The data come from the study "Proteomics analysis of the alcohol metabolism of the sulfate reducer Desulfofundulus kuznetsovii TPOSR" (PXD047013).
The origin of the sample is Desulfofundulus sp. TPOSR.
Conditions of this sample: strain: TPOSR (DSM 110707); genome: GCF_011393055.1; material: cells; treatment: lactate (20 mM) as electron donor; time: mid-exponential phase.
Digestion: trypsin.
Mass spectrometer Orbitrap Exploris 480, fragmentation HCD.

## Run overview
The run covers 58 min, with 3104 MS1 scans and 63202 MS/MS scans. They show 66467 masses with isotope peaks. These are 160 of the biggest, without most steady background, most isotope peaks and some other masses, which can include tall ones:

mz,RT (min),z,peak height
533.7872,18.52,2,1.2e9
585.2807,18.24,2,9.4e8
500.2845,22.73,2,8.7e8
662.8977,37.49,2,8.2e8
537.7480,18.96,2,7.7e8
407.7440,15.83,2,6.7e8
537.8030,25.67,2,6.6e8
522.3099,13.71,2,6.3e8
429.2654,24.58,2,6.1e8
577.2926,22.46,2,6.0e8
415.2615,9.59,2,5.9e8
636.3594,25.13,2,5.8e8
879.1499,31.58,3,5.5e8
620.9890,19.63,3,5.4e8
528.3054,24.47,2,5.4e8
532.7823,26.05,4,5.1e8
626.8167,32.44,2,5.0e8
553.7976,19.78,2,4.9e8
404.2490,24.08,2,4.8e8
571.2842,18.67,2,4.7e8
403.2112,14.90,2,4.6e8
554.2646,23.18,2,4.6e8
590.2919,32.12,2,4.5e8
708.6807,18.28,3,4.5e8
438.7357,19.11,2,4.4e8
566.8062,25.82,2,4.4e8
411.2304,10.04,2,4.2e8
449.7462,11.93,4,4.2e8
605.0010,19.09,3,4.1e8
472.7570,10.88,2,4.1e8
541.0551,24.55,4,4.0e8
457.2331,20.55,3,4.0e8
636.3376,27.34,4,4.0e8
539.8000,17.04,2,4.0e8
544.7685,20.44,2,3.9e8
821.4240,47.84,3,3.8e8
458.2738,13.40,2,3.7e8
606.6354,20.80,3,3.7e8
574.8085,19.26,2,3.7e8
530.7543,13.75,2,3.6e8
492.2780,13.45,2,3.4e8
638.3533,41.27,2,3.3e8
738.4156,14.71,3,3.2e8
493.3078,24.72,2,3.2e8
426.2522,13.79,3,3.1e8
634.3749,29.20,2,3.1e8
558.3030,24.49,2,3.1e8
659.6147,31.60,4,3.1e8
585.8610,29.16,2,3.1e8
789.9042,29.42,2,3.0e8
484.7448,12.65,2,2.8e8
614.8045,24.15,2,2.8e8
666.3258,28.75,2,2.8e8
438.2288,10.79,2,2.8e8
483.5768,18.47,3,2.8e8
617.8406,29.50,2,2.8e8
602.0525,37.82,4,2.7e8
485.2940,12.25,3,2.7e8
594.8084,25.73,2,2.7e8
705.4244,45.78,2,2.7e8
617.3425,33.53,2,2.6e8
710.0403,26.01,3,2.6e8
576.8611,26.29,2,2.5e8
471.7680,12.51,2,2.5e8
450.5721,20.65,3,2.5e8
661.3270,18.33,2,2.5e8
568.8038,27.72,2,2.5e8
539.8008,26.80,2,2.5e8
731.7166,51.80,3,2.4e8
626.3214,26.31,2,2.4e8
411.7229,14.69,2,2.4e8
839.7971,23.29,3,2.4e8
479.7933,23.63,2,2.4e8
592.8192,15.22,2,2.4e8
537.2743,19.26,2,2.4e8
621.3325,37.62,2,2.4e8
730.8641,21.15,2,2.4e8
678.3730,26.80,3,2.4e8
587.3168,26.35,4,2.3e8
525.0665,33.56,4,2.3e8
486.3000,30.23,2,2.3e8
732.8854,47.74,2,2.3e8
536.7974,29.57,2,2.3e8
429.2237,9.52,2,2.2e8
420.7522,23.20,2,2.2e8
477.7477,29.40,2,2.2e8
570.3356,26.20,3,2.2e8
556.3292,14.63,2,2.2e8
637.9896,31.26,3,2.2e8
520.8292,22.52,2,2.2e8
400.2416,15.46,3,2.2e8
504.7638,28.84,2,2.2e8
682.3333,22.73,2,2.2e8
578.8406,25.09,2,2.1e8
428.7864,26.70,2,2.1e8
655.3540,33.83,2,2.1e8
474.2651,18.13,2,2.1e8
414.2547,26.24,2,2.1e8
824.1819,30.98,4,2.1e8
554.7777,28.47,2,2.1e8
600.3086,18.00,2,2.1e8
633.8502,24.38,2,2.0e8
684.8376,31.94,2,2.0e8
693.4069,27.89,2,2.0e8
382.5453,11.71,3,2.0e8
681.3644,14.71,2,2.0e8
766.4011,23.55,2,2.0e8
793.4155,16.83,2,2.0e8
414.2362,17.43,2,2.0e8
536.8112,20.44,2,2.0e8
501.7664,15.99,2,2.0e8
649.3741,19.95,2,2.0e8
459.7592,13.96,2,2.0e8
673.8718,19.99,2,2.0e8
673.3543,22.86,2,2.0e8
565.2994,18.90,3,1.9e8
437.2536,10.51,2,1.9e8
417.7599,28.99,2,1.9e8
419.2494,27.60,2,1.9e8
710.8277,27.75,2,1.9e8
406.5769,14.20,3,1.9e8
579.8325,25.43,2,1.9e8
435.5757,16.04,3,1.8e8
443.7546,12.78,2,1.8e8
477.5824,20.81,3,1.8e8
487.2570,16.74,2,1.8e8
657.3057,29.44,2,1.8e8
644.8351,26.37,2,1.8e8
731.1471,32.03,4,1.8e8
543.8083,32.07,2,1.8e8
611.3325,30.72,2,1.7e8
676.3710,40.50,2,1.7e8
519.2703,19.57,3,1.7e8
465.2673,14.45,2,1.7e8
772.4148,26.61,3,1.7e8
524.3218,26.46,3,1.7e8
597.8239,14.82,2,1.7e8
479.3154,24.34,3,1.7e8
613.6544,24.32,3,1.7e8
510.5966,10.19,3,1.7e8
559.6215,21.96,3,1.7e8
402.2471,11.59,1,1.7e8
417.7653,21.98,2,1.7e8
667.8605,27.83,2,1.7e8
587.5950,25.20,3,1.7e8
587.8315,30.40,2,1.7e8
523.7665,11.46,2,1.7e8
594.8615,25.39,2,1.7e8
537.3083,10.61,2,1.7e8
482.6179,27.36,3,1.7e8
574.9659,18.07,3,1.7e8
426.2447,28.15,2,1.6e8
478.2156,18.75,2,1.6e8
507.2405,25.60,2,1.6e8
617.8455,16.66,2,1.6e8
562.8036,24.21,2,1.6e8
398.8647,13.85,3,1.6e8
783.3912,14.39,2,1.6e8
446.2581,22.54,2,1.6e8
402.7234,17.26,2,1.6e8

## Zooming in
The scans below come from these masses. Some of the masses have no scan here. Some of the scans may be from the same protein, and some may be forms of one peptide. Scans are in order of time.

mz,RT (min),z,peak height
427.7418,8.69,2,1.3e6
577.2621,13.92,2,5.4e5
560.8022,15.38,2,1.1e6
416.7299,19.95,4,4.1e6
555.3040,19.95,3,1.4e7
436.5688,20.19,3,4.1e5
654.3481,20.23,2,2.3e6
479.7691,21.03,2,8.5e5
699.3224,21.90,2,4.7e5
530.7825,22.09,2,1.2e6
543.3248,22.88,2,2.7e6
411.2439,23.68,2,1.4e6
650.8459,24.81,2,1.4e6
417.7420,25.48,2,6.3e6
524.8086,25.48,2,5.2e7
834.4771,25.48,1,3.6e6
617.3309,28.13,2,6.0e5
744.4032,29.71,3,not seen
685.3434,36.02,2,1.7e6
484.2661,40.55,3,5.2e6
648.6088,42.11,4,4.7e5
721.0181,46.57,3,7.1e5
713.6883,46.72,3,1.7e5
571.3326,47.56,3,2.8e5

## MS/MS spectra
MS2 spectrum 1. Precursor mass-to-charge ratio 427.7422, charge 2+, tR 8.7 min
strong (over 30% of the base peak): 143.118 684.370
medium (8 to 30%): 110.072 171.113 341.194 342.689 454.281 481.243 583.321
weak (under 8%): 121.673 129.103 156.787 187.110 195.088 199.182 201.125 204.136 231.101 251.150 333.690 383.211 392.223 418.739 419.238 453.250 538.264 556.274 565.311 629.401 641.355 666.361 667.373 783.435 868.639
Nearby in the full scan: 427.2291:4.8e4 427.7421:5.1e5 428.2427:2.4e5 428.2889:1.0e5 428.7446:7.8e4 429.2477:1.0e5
Best match: AVTELHGK
P(correct): 99%
Labelled peaks: y2 204.136, y3 341.194, y4 454.281, y5 583.321, y6 684.370, y6²⁺ 342.689, y7 783.435, y7²⁺ 392.223, b2 171.113, y1-H2O 129.103, y2-NH3 187.110, y5-H2O 565.311, y6-H2O 666.361, a2 143.118, precursor-H2O²⁺ 418.739, int. HG 195.088, int. VT 201.125, int. TE 231.101, int. LH 251.150, int. TELH 481.243, immonium H 110.072, precursor-H2O²⁺ M+1 419.238

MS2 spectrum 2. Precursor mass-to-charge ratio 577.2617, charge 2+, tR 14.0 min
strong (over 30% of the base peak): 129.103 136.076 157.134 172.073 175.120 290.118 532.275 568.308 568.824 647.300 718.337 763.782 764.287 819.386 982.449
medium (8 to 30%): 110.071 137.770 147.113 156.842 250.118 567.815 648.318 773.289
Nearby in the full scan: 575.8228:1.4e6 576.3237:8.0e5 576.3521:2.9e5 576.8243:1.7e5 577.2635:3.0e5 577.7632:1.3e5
Best match: GNYTADEVER
P(correct): 99%
Labelled peaks: y1 175.120, y4 532.275, y5 647.300, y6 718.337, y7 819.386, y8 982.449, b2 172.073, immonium Y 136.076

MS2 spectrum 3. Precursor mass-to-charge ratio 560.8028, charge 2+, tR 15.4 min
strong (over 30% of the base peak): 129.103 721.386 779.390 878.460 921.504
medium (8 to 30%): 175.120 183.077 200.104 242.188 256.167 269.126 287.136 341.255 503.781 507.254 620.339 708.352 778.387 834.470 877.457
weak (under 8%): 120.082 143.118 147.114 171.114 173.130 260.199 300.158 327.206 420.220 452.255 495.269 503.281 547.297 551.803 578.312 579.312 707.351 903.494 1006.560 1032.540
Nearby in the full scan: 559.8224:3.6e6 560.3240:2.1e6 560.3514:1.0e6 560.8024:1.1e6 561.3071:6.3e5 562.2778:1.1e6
Best match: AQSITISGTSR
P(correct): 99%
Labelled peaks: y1 175.120, y4 420.220, y5 507.254, y6 620.339, y7 721.386, y8 834.470, y9 921.504, b2 200.104, b3 287.136, y9-H2O 903.494, y9-H2O²⁺ 452.255, y10-NH3 1032.540, b2-NH3 183.077, b3-H2O 269.126, precursor-H2O²⁺ 551.803
Likely interfering peptide: IKVAEQQFR [z=2] - b2 242.188, b3 341.255, y5 707.351, y6 778.387, y7 877.457

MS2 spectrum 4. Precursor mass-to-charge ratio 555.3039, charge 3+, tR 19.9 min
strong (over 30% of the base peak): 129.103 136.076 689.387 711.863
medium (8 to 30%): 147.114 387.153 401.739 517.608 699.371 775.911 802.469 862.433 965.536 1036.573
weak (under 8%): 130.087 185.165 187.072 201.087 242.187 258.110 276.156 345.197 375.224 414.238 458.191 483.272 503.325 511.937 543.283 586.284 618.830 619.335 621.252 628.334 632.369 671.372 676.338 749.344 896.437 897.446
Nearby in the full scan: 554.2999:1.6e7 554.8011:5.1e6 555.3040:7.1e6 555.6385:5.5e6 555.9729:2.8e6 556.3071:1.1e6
Best match: LKADAEAYLGEKVEK
P(correct): 99%
Labelled peaks: y1 147.114, y2 276.156, y3 375.224, y4 503.325, y5 632.369, y6 689.387, y6²⁺ 345.197, y7 802.469, y7²⁺ 401.739, y8 965.536, y8²⁺ 483.272, y9 1036.573, y11²⁺ 618.830, y12²⁺ 676.338, y13²⁺ 711.863, y14²⁺ 775.911, y14³⁺ 517.608, b2 242.187, b6 628.334, b7 699.371, b8 862.433, y1-H2O 129.103, y1-NH3 130.087, y6-H2O 671.372, int. AD 187.072, int. AE 201.087, int. ADA 258.110, int. ADAE 387.153, int. GEKV 414.238, immonium Y 136.076, y11²⁺ M+1 619.335

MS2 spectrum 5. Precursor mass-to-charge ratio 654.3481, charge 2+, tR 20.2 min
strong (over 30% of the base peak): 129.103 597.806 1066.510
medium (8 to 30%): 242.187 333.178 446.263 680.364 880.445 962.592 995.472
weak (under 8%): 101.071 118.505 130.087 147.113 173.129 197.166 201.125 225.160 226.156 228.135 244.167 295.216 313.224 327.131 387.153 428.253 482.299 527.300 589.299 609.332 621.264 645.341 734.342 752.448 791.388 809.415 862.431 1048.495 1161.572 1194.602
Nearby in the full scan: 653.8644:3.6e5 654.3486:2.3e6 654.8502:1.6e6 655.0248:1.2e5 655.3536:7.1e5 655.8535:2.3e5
Compared with scan 4, the neutral mass is about 356.21 Da lighter. Shared peaks include scan 4's b2, b8 and y1. Shifted by that mass, divided by the ion's charge: scan 4's y6 to 333.178 (y3 here), y7 to 446.263 (y4 here), y8 to 609.332 (y5 here), y9 to 680.364 (y6 here), y14²⁺ to 597.806 (y11²⁺ here).
Best match: LKADAEAYLGEK
P(correct): 99%
Labelled peaks: y1 147.113, y3 333.178, y4 446.263, y5 609.332, y6 680.364, y7 809.415, y8 880.445, y9 995.472, y10 1066.510, y11 1194.602, y11²⁺ 597.806, b2 242.187, b3 313.224, b4 428.253, b8 862.431, y1-H2O 129.103, y1-NH3 130.087, y10-H2O 1048.495, y11-NH3²⁺ 589.299, b2-NH3 225.160, b3-H2O 295.216, precursor-H2O²⁺ 645.341, int. ADAE 387.153

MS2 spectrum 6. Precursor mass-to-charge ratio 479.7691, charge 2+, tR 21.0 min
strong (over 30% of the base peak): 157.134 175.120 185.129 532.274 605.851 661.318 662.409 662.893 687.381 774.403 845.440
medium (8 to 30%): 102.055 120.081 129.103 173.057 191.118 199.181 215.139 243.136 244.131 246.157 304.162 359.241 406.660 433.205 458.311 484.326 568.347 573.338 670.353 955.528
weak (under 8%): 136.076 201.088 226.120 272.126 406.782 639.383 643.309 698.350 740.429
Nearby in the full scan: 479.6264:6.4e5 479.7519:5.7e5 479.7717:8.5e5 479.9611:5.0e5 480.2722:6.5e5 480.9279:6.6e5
Best match: IALEVEER
P(correct): 90%
Labelled peaks: y1 175.120, y2 304.162, y3 433.205, y4 532.274, y5 661.318, y6 774.403, y7 845.440, b2 185.129, y5-H2O 643.309, a2 157.134, int. LE-CO 215.139, int. LE 243.136, immonium E 102.055

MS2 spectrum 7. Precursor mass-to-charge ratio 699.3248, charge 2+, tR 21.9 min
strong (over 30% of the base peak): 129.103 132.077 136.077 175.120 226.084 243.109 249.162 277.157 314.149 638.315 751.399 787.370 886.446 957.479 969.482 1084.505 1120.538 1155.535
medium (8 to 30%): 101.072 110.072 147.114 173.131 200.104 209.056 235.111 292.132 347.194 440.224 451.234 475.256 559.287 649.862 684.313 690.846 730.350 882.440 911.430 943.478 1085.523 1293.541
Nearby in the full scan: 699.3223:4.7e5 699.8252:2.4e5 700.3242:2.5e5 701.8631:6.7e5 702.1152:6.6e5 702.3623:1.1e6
Best match: NQADSMIYQAEK
P(correct): 99%
Labelled peaks: y1 147.114, y3 347.194, y4 475.256, y5 638.315, y6 751.399, y7 882.440, y8 969.482, y9 1084.505, y10 1155.535, b2 243.109, b3 314.149, y1-H2O 129.103, b2-NH3 226.084, int. QA 200.104, int. IY-CO 249.162, int. IY 277.157, int. YQ 292.132, immonium Q 101.072, immonium Y 136.077

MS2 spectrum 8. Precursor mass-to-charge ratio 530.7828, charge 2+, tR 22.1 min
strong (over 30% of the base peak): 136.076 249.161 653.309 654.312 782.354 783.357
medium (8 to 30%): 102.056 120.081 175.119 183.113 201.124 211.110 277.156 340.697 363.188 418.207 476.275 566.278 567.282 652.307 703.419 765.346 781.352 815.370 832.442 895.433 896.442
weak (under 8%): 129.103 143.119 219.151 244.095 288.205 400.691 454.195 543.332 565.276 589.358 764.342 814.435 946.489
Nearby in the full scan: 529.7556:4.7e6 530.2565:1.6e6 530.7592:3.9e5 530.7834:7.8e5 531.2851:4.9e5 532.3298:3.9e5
Best match: EVENILSEK
P(correct): 90%
Labelled peaks: y3 363.188, y4 476.275, y5 589.358, y7 832.442, y1-H2O 129.103, y7-H2O 814.435, b2-H2O 211.110, b4-H2O 454.195, b5-H2O 567.282, b8-H2O 896.442, a1 102.056, a2 201.124

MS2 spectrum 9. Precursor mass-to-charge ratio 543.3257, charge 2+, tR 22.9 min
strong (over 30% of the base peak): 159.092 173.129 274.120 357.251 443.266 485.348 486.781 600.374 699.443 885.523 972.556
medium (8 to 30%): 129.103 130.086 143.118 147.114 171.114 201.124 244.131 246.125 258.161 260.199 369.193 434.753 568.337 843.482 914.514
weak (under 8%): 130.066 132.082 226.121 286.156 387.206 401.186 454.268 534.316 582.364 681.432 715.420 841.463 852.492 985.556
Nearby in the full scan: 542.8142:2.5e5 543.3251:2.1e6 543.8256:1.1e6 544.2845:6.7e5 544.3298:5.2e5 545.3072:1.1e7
Best match: LSWVDKPLK
P(correct): 99%
Labelled peaks: y1 147.114, y2 260.199, y3 357.251, y4 485.348, y5 600.374, y6 699.443, y7 885.523, y7²⁺ 443.266, y8 972.556, y8²⁺ 486.781, b2 201.124, b3 387.206, y1-H2O 129.103, y1-NH3 130.086, y5-H2O 582.364, y6-H2O 681.432, y7-NH3²⁺ 434.753, b3-H2O 369.193, a2 173.129, precursor-H2O²⁺ 534.316, int. DK 244.131, int. SW-CO 246.125, int. WV-CO 258.161, int. SW 274.120, int. WV 286.156, int. WVD 401.186, int. DKPL 454.268, immonium W 159.092

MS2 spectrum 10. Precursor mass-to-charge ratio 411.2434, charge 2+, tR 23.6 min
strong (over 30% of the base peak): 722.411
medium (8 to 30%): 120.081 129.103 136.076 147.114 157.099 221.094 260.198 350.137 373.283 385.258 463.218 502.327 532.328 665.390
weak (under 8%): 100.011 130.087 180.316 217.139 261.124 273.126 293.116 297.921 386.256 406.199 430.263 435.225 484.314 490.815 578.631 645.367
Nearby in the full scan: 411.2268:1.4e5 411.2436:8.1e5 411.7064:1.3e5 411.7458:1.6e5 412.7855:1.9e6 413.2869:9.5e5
Best match: VGYEILK
P(correct): 99%
Labelled peaks: y1 147.114, y2 260.198, y3 373.283, y4 502.327, y5 665.390, y6 722.411, b2 157.099, y1-NH3 130.087, y4-H2O 484.314, a2 129.103, int. GY 221.094, int. YE 293.116, int. GYE 350.137, int. YEI 406.199, int. GYEI 463.218, immonium Y 136.076

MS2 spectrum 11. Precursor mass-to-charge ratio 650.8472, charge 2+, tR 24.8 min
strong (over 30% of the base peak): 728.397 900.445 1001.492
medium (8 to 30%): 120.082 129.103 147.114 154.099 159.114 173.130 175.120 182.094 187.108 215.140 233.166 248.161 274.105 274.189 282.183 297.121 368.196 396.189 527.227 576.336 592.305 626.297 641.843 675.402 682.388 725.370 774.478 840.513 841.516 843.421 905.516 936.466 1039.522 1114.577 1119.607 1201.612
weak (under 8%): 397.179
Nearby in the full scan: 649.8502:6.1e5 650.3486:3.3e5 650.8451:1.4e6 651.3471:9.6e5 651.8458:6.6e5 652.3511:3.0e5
Best match: VSLTGDPVEEVR
P(correct): 99%
Labelled peaks: y1 175.120, y2 274.189, y6 728.397, y7 843.421, y8 900.445, y9 1001.492, y10 1114.577, y11 1201.612, b2 187.108, y11-H2O²⁺ 592.305, b3-H2O 282.183, a2 159.114, precursor-H2O²⁺ 641.843, int. LT 215.140, int. TGD 274.105

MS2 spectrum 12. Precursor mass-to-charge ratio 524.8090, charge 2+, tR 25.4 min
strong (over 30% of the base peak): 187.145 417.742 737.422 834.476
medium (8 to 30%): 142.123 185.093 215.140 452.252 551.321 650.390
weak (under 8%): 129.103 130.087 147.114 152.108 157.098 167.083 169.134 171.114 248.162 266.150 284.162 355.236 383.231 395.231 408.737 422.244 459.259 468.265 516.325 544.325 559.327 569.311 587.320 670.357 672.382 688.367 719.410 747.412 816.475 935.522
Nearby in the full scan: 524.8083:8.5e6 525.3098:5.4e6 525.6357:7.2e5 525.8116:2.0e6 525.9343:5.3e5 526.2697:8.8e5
Best match: ITPSVVGFTK
P(correct): 99%
Labelled peaks: y1 147.114, y2 248.162, y3 395.231, y4 452.252, y5 551.321, y6 650.390, y7 737.422, y8 834.476, y8²⁺ 417.742, y9 935.522, y9²⁺ 468.265, b2 215.140, y1-H2O 129.103, y1-NH3 130.087, y7-H2O 719.410, y8-H2O²⁺ 408.737, y9-H2O²⁺ 459.259, a2 187.145, int. VG 157.098, int. PS-H2O 167.083, int. PS 185.093, int. PSV-H2O 266.150, int. PSV 284.162, int. PSVV 383.231, int. PSVVGF 587.320

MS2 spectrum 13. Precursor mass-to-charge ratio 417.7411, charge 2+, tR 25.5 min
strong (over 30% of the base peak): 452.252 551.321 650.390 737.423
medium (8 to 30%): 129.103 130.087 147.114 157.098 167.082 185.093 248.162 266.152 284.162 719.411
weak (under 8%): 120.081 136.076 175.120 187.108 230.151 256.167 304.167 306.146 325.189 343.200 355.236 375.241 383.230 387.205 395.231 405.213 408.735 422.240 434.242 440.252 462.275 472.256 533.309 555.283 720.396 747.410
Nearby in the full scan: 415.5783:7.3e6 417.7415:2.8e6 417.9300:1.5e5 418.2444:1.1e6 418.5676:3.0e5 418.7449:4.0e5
Against scan 12, the neutral mass is about 214.14 Da lighter. The two peak together, so the shorter may have broken off the longer in the ion source. Shared peaks include scan 12's y1, y2, y3, y4, y5, y6 and y7.
Best match: PSVVGFTK
P(correct): 99%
Labelled peaks: y1 147.114, y2 248.162, y3 395.231, y4 452.252, y5 551.321, y6 650.390, y7 737.423, b2 185.093, b3 284.162, b4 383.230, b5 440.252, y1-H2O 129.103, y1-NH3 130.087, y2-H2O 230.151, y4-H2O 434.242, y5-H2O 533.309, y7-H2O 719.411, y7-NH3 720.396, b2-H2O 167.082, b3-H2O 266.152, b5-H2O 422.240, a2 157.098, a3 256.167, a4 355.236, precursor-H2O²⁺ 408.735, int. SV 187.108, int. VGF 304.167, int. GFT 306.146, int. SVVG 343.200, int. VGFT 405.213, immonium F 120.081

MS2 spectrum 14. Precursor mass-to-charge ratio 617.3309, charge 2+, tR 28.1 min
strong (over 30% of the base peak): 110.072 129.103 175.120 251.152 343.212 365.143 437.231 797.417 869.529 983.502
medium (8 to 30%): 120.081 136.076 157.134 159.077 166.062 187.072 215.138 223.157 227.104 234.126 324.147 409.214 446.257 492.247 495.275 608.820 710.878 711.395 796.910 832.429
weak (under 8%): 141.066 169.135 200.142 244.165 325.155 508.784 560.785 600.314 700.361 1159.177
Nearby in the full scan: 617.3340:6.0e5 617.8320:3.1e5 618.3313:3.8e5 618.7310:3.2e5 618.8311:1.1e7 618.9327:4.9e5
Best match: IHWPLEDPAR
P(correct): 90%
Labelled peaks: y1 175.120, y3 343.212, y6 700.361, y7 797.417, y8 983.502, y8²⁺ 492.247, y9²⁺ 560.785, b2 251.152, b3 437.231, a2 223.157, precursor-NH3²⁺ 608.820, int. HW 324.147, immonium H 110.072

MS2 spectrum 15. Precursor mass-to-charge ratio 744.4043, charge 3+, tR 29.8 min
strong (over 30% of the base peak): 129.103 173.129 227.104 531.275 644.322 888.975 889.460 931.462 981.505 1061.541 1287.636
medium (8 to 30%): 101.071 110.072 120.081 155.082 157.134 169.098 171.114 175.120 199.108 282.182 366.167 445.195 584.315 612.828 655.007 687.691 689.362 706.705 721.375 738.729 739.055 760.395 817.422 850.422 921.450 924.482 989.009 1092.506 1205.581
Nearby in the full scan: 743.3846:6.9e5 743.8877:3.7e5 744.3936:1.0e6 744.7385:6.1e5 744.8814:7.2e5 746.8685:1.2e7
Best match: IGVNAGSLEKDLLAEHGGPTPR
P(correct): 90%
Labelled peaks: y1 175.120, y6 584.315, y7 721.375, y8 850.422, y9 921.450, y14²⁺ 760.395, y17²⁺ 888.975, y18²⁺ 924.482, y19²⁺ 981.505, y20³⁺ 687.691, y21³⁺ 706.705, b2 171.114, precursor-NH3³⁺ 738.729, immonium H 110.072

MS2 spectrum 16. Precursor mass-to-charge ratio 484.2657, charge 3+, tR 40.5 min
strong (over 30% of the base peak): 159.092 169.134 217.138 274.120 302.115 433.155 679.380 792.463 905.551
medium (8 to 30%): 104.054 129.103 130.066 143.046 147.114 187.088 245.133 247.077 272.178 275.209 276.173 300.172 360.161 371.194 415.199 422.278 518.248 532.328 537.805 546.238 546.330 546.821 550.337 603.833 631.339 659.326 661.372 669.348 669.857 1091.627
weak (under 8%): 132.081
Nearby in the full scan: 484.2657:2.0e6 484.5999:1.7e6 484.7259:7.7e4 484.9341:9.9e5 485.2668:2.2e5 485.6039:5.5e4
Best match: IMDWLIEQFKK
P(correct): 99%
Labelled peaks: y1 147.114, y2 275.209, y3 422.278, y4 550.337, y5 679.380, y6 792.463, y7 905.551, y8 1091.627, y9²⁺ 603.833, y10²⁺ 669.348, b2 245.133, b3 360.161, b4 546.238, b5 659.326, y1-H2O 129.103, y4-H2O 532.328, y5-H2O 661.372, y8-NH3²⁺ 537.805, a2 217.138, a4 518.248, int. MD 247.077, int. WL-CO 272.178, int. DW-CO 274.120, int. FK 276.173, int. WL 300.172, int. DW 302.115, int. IEQ 371.194, int. DWL 415.199, int. MDW 433.155, immonium M 104.054, immonium W 159.092

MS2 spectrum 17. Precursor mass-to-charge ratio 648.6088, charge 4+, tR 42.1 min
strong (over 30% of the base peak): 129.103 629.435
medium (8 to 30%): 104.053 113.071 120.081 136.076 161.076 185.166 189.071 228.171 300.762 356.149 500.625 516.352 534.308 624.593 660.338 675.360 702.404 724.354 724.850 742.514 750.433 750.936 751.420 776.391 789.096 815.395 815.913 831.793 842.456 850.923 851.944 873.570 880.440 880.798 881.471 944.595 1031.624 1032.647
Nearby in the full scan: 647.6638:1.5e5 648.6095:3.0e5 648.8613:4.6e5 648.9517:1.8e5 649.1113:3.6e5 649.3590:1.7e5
Best match: VKIDDKEYTPEEISAMILQKLK
P(correct): 90%
Labelled peaks: y4 516.352, y5 629.435, y6 742.514, y7 873.570, y8 944.595, y9 1031.624, y13²⁺ 750.433, y13³⁺ 500.625, y14³⁺ 534.308, b2 228.171, b12²⁺ 724.354, y1-H2O 129.103, b14-H2O²⁺ 815.395, b15-H2O²⁺ 850.923, int. PEE 356.149, immonium M 104.053, immonium Y 136.076, b12²⁺ M+1 724.850, y13²⁺ M+1 750.936

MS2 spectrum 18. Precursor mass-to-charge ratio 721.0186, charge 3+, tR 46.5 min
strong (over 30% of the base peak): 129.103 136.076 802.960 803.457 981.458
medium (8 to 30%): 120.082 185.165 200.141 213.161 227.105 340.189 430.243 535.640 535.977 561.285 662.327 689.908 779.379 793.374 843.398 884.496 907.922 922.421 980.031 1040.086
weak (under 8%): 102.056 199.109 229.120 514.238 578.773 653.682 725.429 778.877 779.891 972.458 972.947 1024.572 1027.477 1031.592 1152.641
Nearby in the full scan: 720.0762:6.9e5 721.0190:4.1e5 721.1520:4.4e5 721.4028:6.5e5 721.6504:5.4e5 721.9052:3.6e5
Best match: AKFEELTADLVEMTMGPTR plus a sodium ion in place of a proton (+21.982 Da), site not determined
P(correct): 90%
Labelled peaks: y4 430.243, y5 561.285, y6 662.327, y7 793.374, y8 922.421, y14²⁺ 778.877, y15²⁺ 843.398, y16²⁺ 907.922, y17²⁺ 981.458, b2 200.141, b9 1027.477, b9²⁺ 514.238, y17-H2O²⁺ 972.458, y17-NH3²⁺ 972.947, int. LV-CO 185.165, int. PT 199.109, int. LV 213.161, int. VE 229.120, immonium E 102.056, immonium F 120.082, y14²⁺ M+1 779.379

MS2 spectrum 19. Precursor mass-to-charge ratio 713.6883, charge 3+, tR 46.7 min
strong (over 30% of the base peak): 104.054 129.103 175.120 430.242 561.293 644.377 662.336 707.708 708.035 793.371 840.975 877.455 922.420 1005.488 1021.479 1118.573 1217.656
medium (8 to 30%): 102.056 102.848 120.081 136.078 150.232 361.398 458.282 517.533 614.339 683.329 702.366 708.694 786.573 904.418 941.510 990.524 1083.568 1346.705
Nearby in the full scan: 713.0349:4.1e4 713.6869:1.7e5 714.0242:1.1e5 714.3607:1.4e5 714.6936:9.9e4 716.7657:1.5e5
Compared with scan 18, this peptide measures about 21.99 Da lighter. Recurring here: scan 18's y4, y6, y7 and y8. Moved by the same mass: scan 18's b9 to 1005.488.
Best match: AKFEELTADLVEMTMGPTR
P(correct): 90%
Labelled peaks: y1 175.120, y4 430.242, y6 662.336, y7 793.371, y8 922.420, y9 1021.479, b9 1005.488, b10 1118.573, b11 1217.656, b12 1346.705, y8-H2O 904.418, immonium E 102.056, immonium M 104.054, immonium F 120.081

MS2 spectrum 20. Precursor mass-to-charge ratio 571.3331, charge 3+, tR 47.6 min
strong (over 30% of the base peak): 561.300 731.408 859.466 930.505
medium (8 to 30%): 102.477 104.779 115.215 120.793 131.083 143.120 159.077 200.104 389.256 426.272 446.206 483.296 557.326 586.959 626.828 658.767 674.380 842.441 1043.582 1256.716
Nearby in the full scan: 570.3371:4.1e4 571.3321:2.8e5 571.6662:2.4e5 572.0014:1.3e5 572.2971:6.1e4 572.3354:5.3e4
Best match: SAVGIGALLAQGIGDTIR
P(correct): 90%
Labelled peaks: y3 389.256, y5 561.300, y6 674.380, y7 731.408, y8 859.466, y9 930.505, y10 1043.582, b2 159.077, y8-NH3 842.441, a2 131.083, int. AQ 200.104, int. LLAQ 426.272

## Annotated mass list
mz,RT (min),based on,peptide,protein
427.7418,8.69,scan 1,AVTELHGK,Trk system potassium uptake protein TrkA (A0A1M6F708)
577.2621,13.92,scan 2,GNYTADEVER,Tetraprenyl-beta-curcumene synthase (A0A1M6G5P4)
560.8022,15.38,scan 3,AQSITISGTSR,dnaK
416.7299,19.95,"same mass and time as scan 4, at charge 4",LKADAEAYLGEKVEK,dnaK
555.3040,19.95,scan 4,LKADAEAYLGEKVEK,dnaK
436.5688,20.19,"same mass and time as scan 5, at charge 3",LKADAEAYLGEK,dnaK
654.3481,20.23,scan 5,LKADAEAYLGEK,dnaK
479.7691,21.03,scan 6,IALEVEER,ispG
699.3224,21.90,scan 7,NQADSMIYQAEK,dnaK
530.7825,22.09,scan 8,EVENILSEK,ispG
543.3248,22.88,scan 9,LSWVDKPLK,ispG
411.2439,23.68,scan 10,VGYEILK,ispG
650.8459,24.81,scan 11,VSLTGDPVEEVR,ispG
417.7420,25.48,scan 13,PSVVGFTK,dnaK
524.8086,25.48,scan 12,ITPSVVGFTK,dnaK
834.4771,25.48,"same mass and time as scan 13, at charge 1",PSVVGFTK,dnaK
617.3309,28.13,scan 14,IHWPLEDPAR,arsC
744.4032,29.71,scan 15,IGVNAGSLEKDLLAEHGGPTPR,ispG
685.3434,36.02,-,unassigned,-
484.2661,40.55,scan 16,IMDWLIEQFKK,dnaK
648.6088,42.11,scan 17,VKIDDKEYTPEEISAMILQKLK,dnaK
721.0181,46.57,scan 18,"AKFEELTADLVEMTMGPTR and a sodium ion in place of a proton (+21.982 Da), position not fixed by the fragments",dnaK
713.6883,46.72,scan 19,AKFEELTADLVEMTMGPTR,dnaK
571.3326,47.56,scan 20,SAVGIGALLAQGIGDTIR,ispG

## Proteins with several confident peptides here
- Scans 3, 4, 5, 7, 12, 13, 16, 17, 18 and 19: 9 peptides of Chaperone protein DnaK (dnaK, A0A1M6AB49, Desulfofundulus thermosubterraneus). These scans cover residues 35-44, 79-113, 207-217, 274-292, 467-477 and 508-519 of its 608 residues.
- Scans 6, 8, 9, 10, 11, 15 and 20: 7 peptides of 4-hydroxy-3-methylbut-2-en-1-yl diphosphate synthase (flavodoxin) (ispG, A0A1M6B485, Desulfofundulus thermosubterraneus). These scans cover residues 128-149, 214-250, 277-293 and 345-353 of its 353 residues.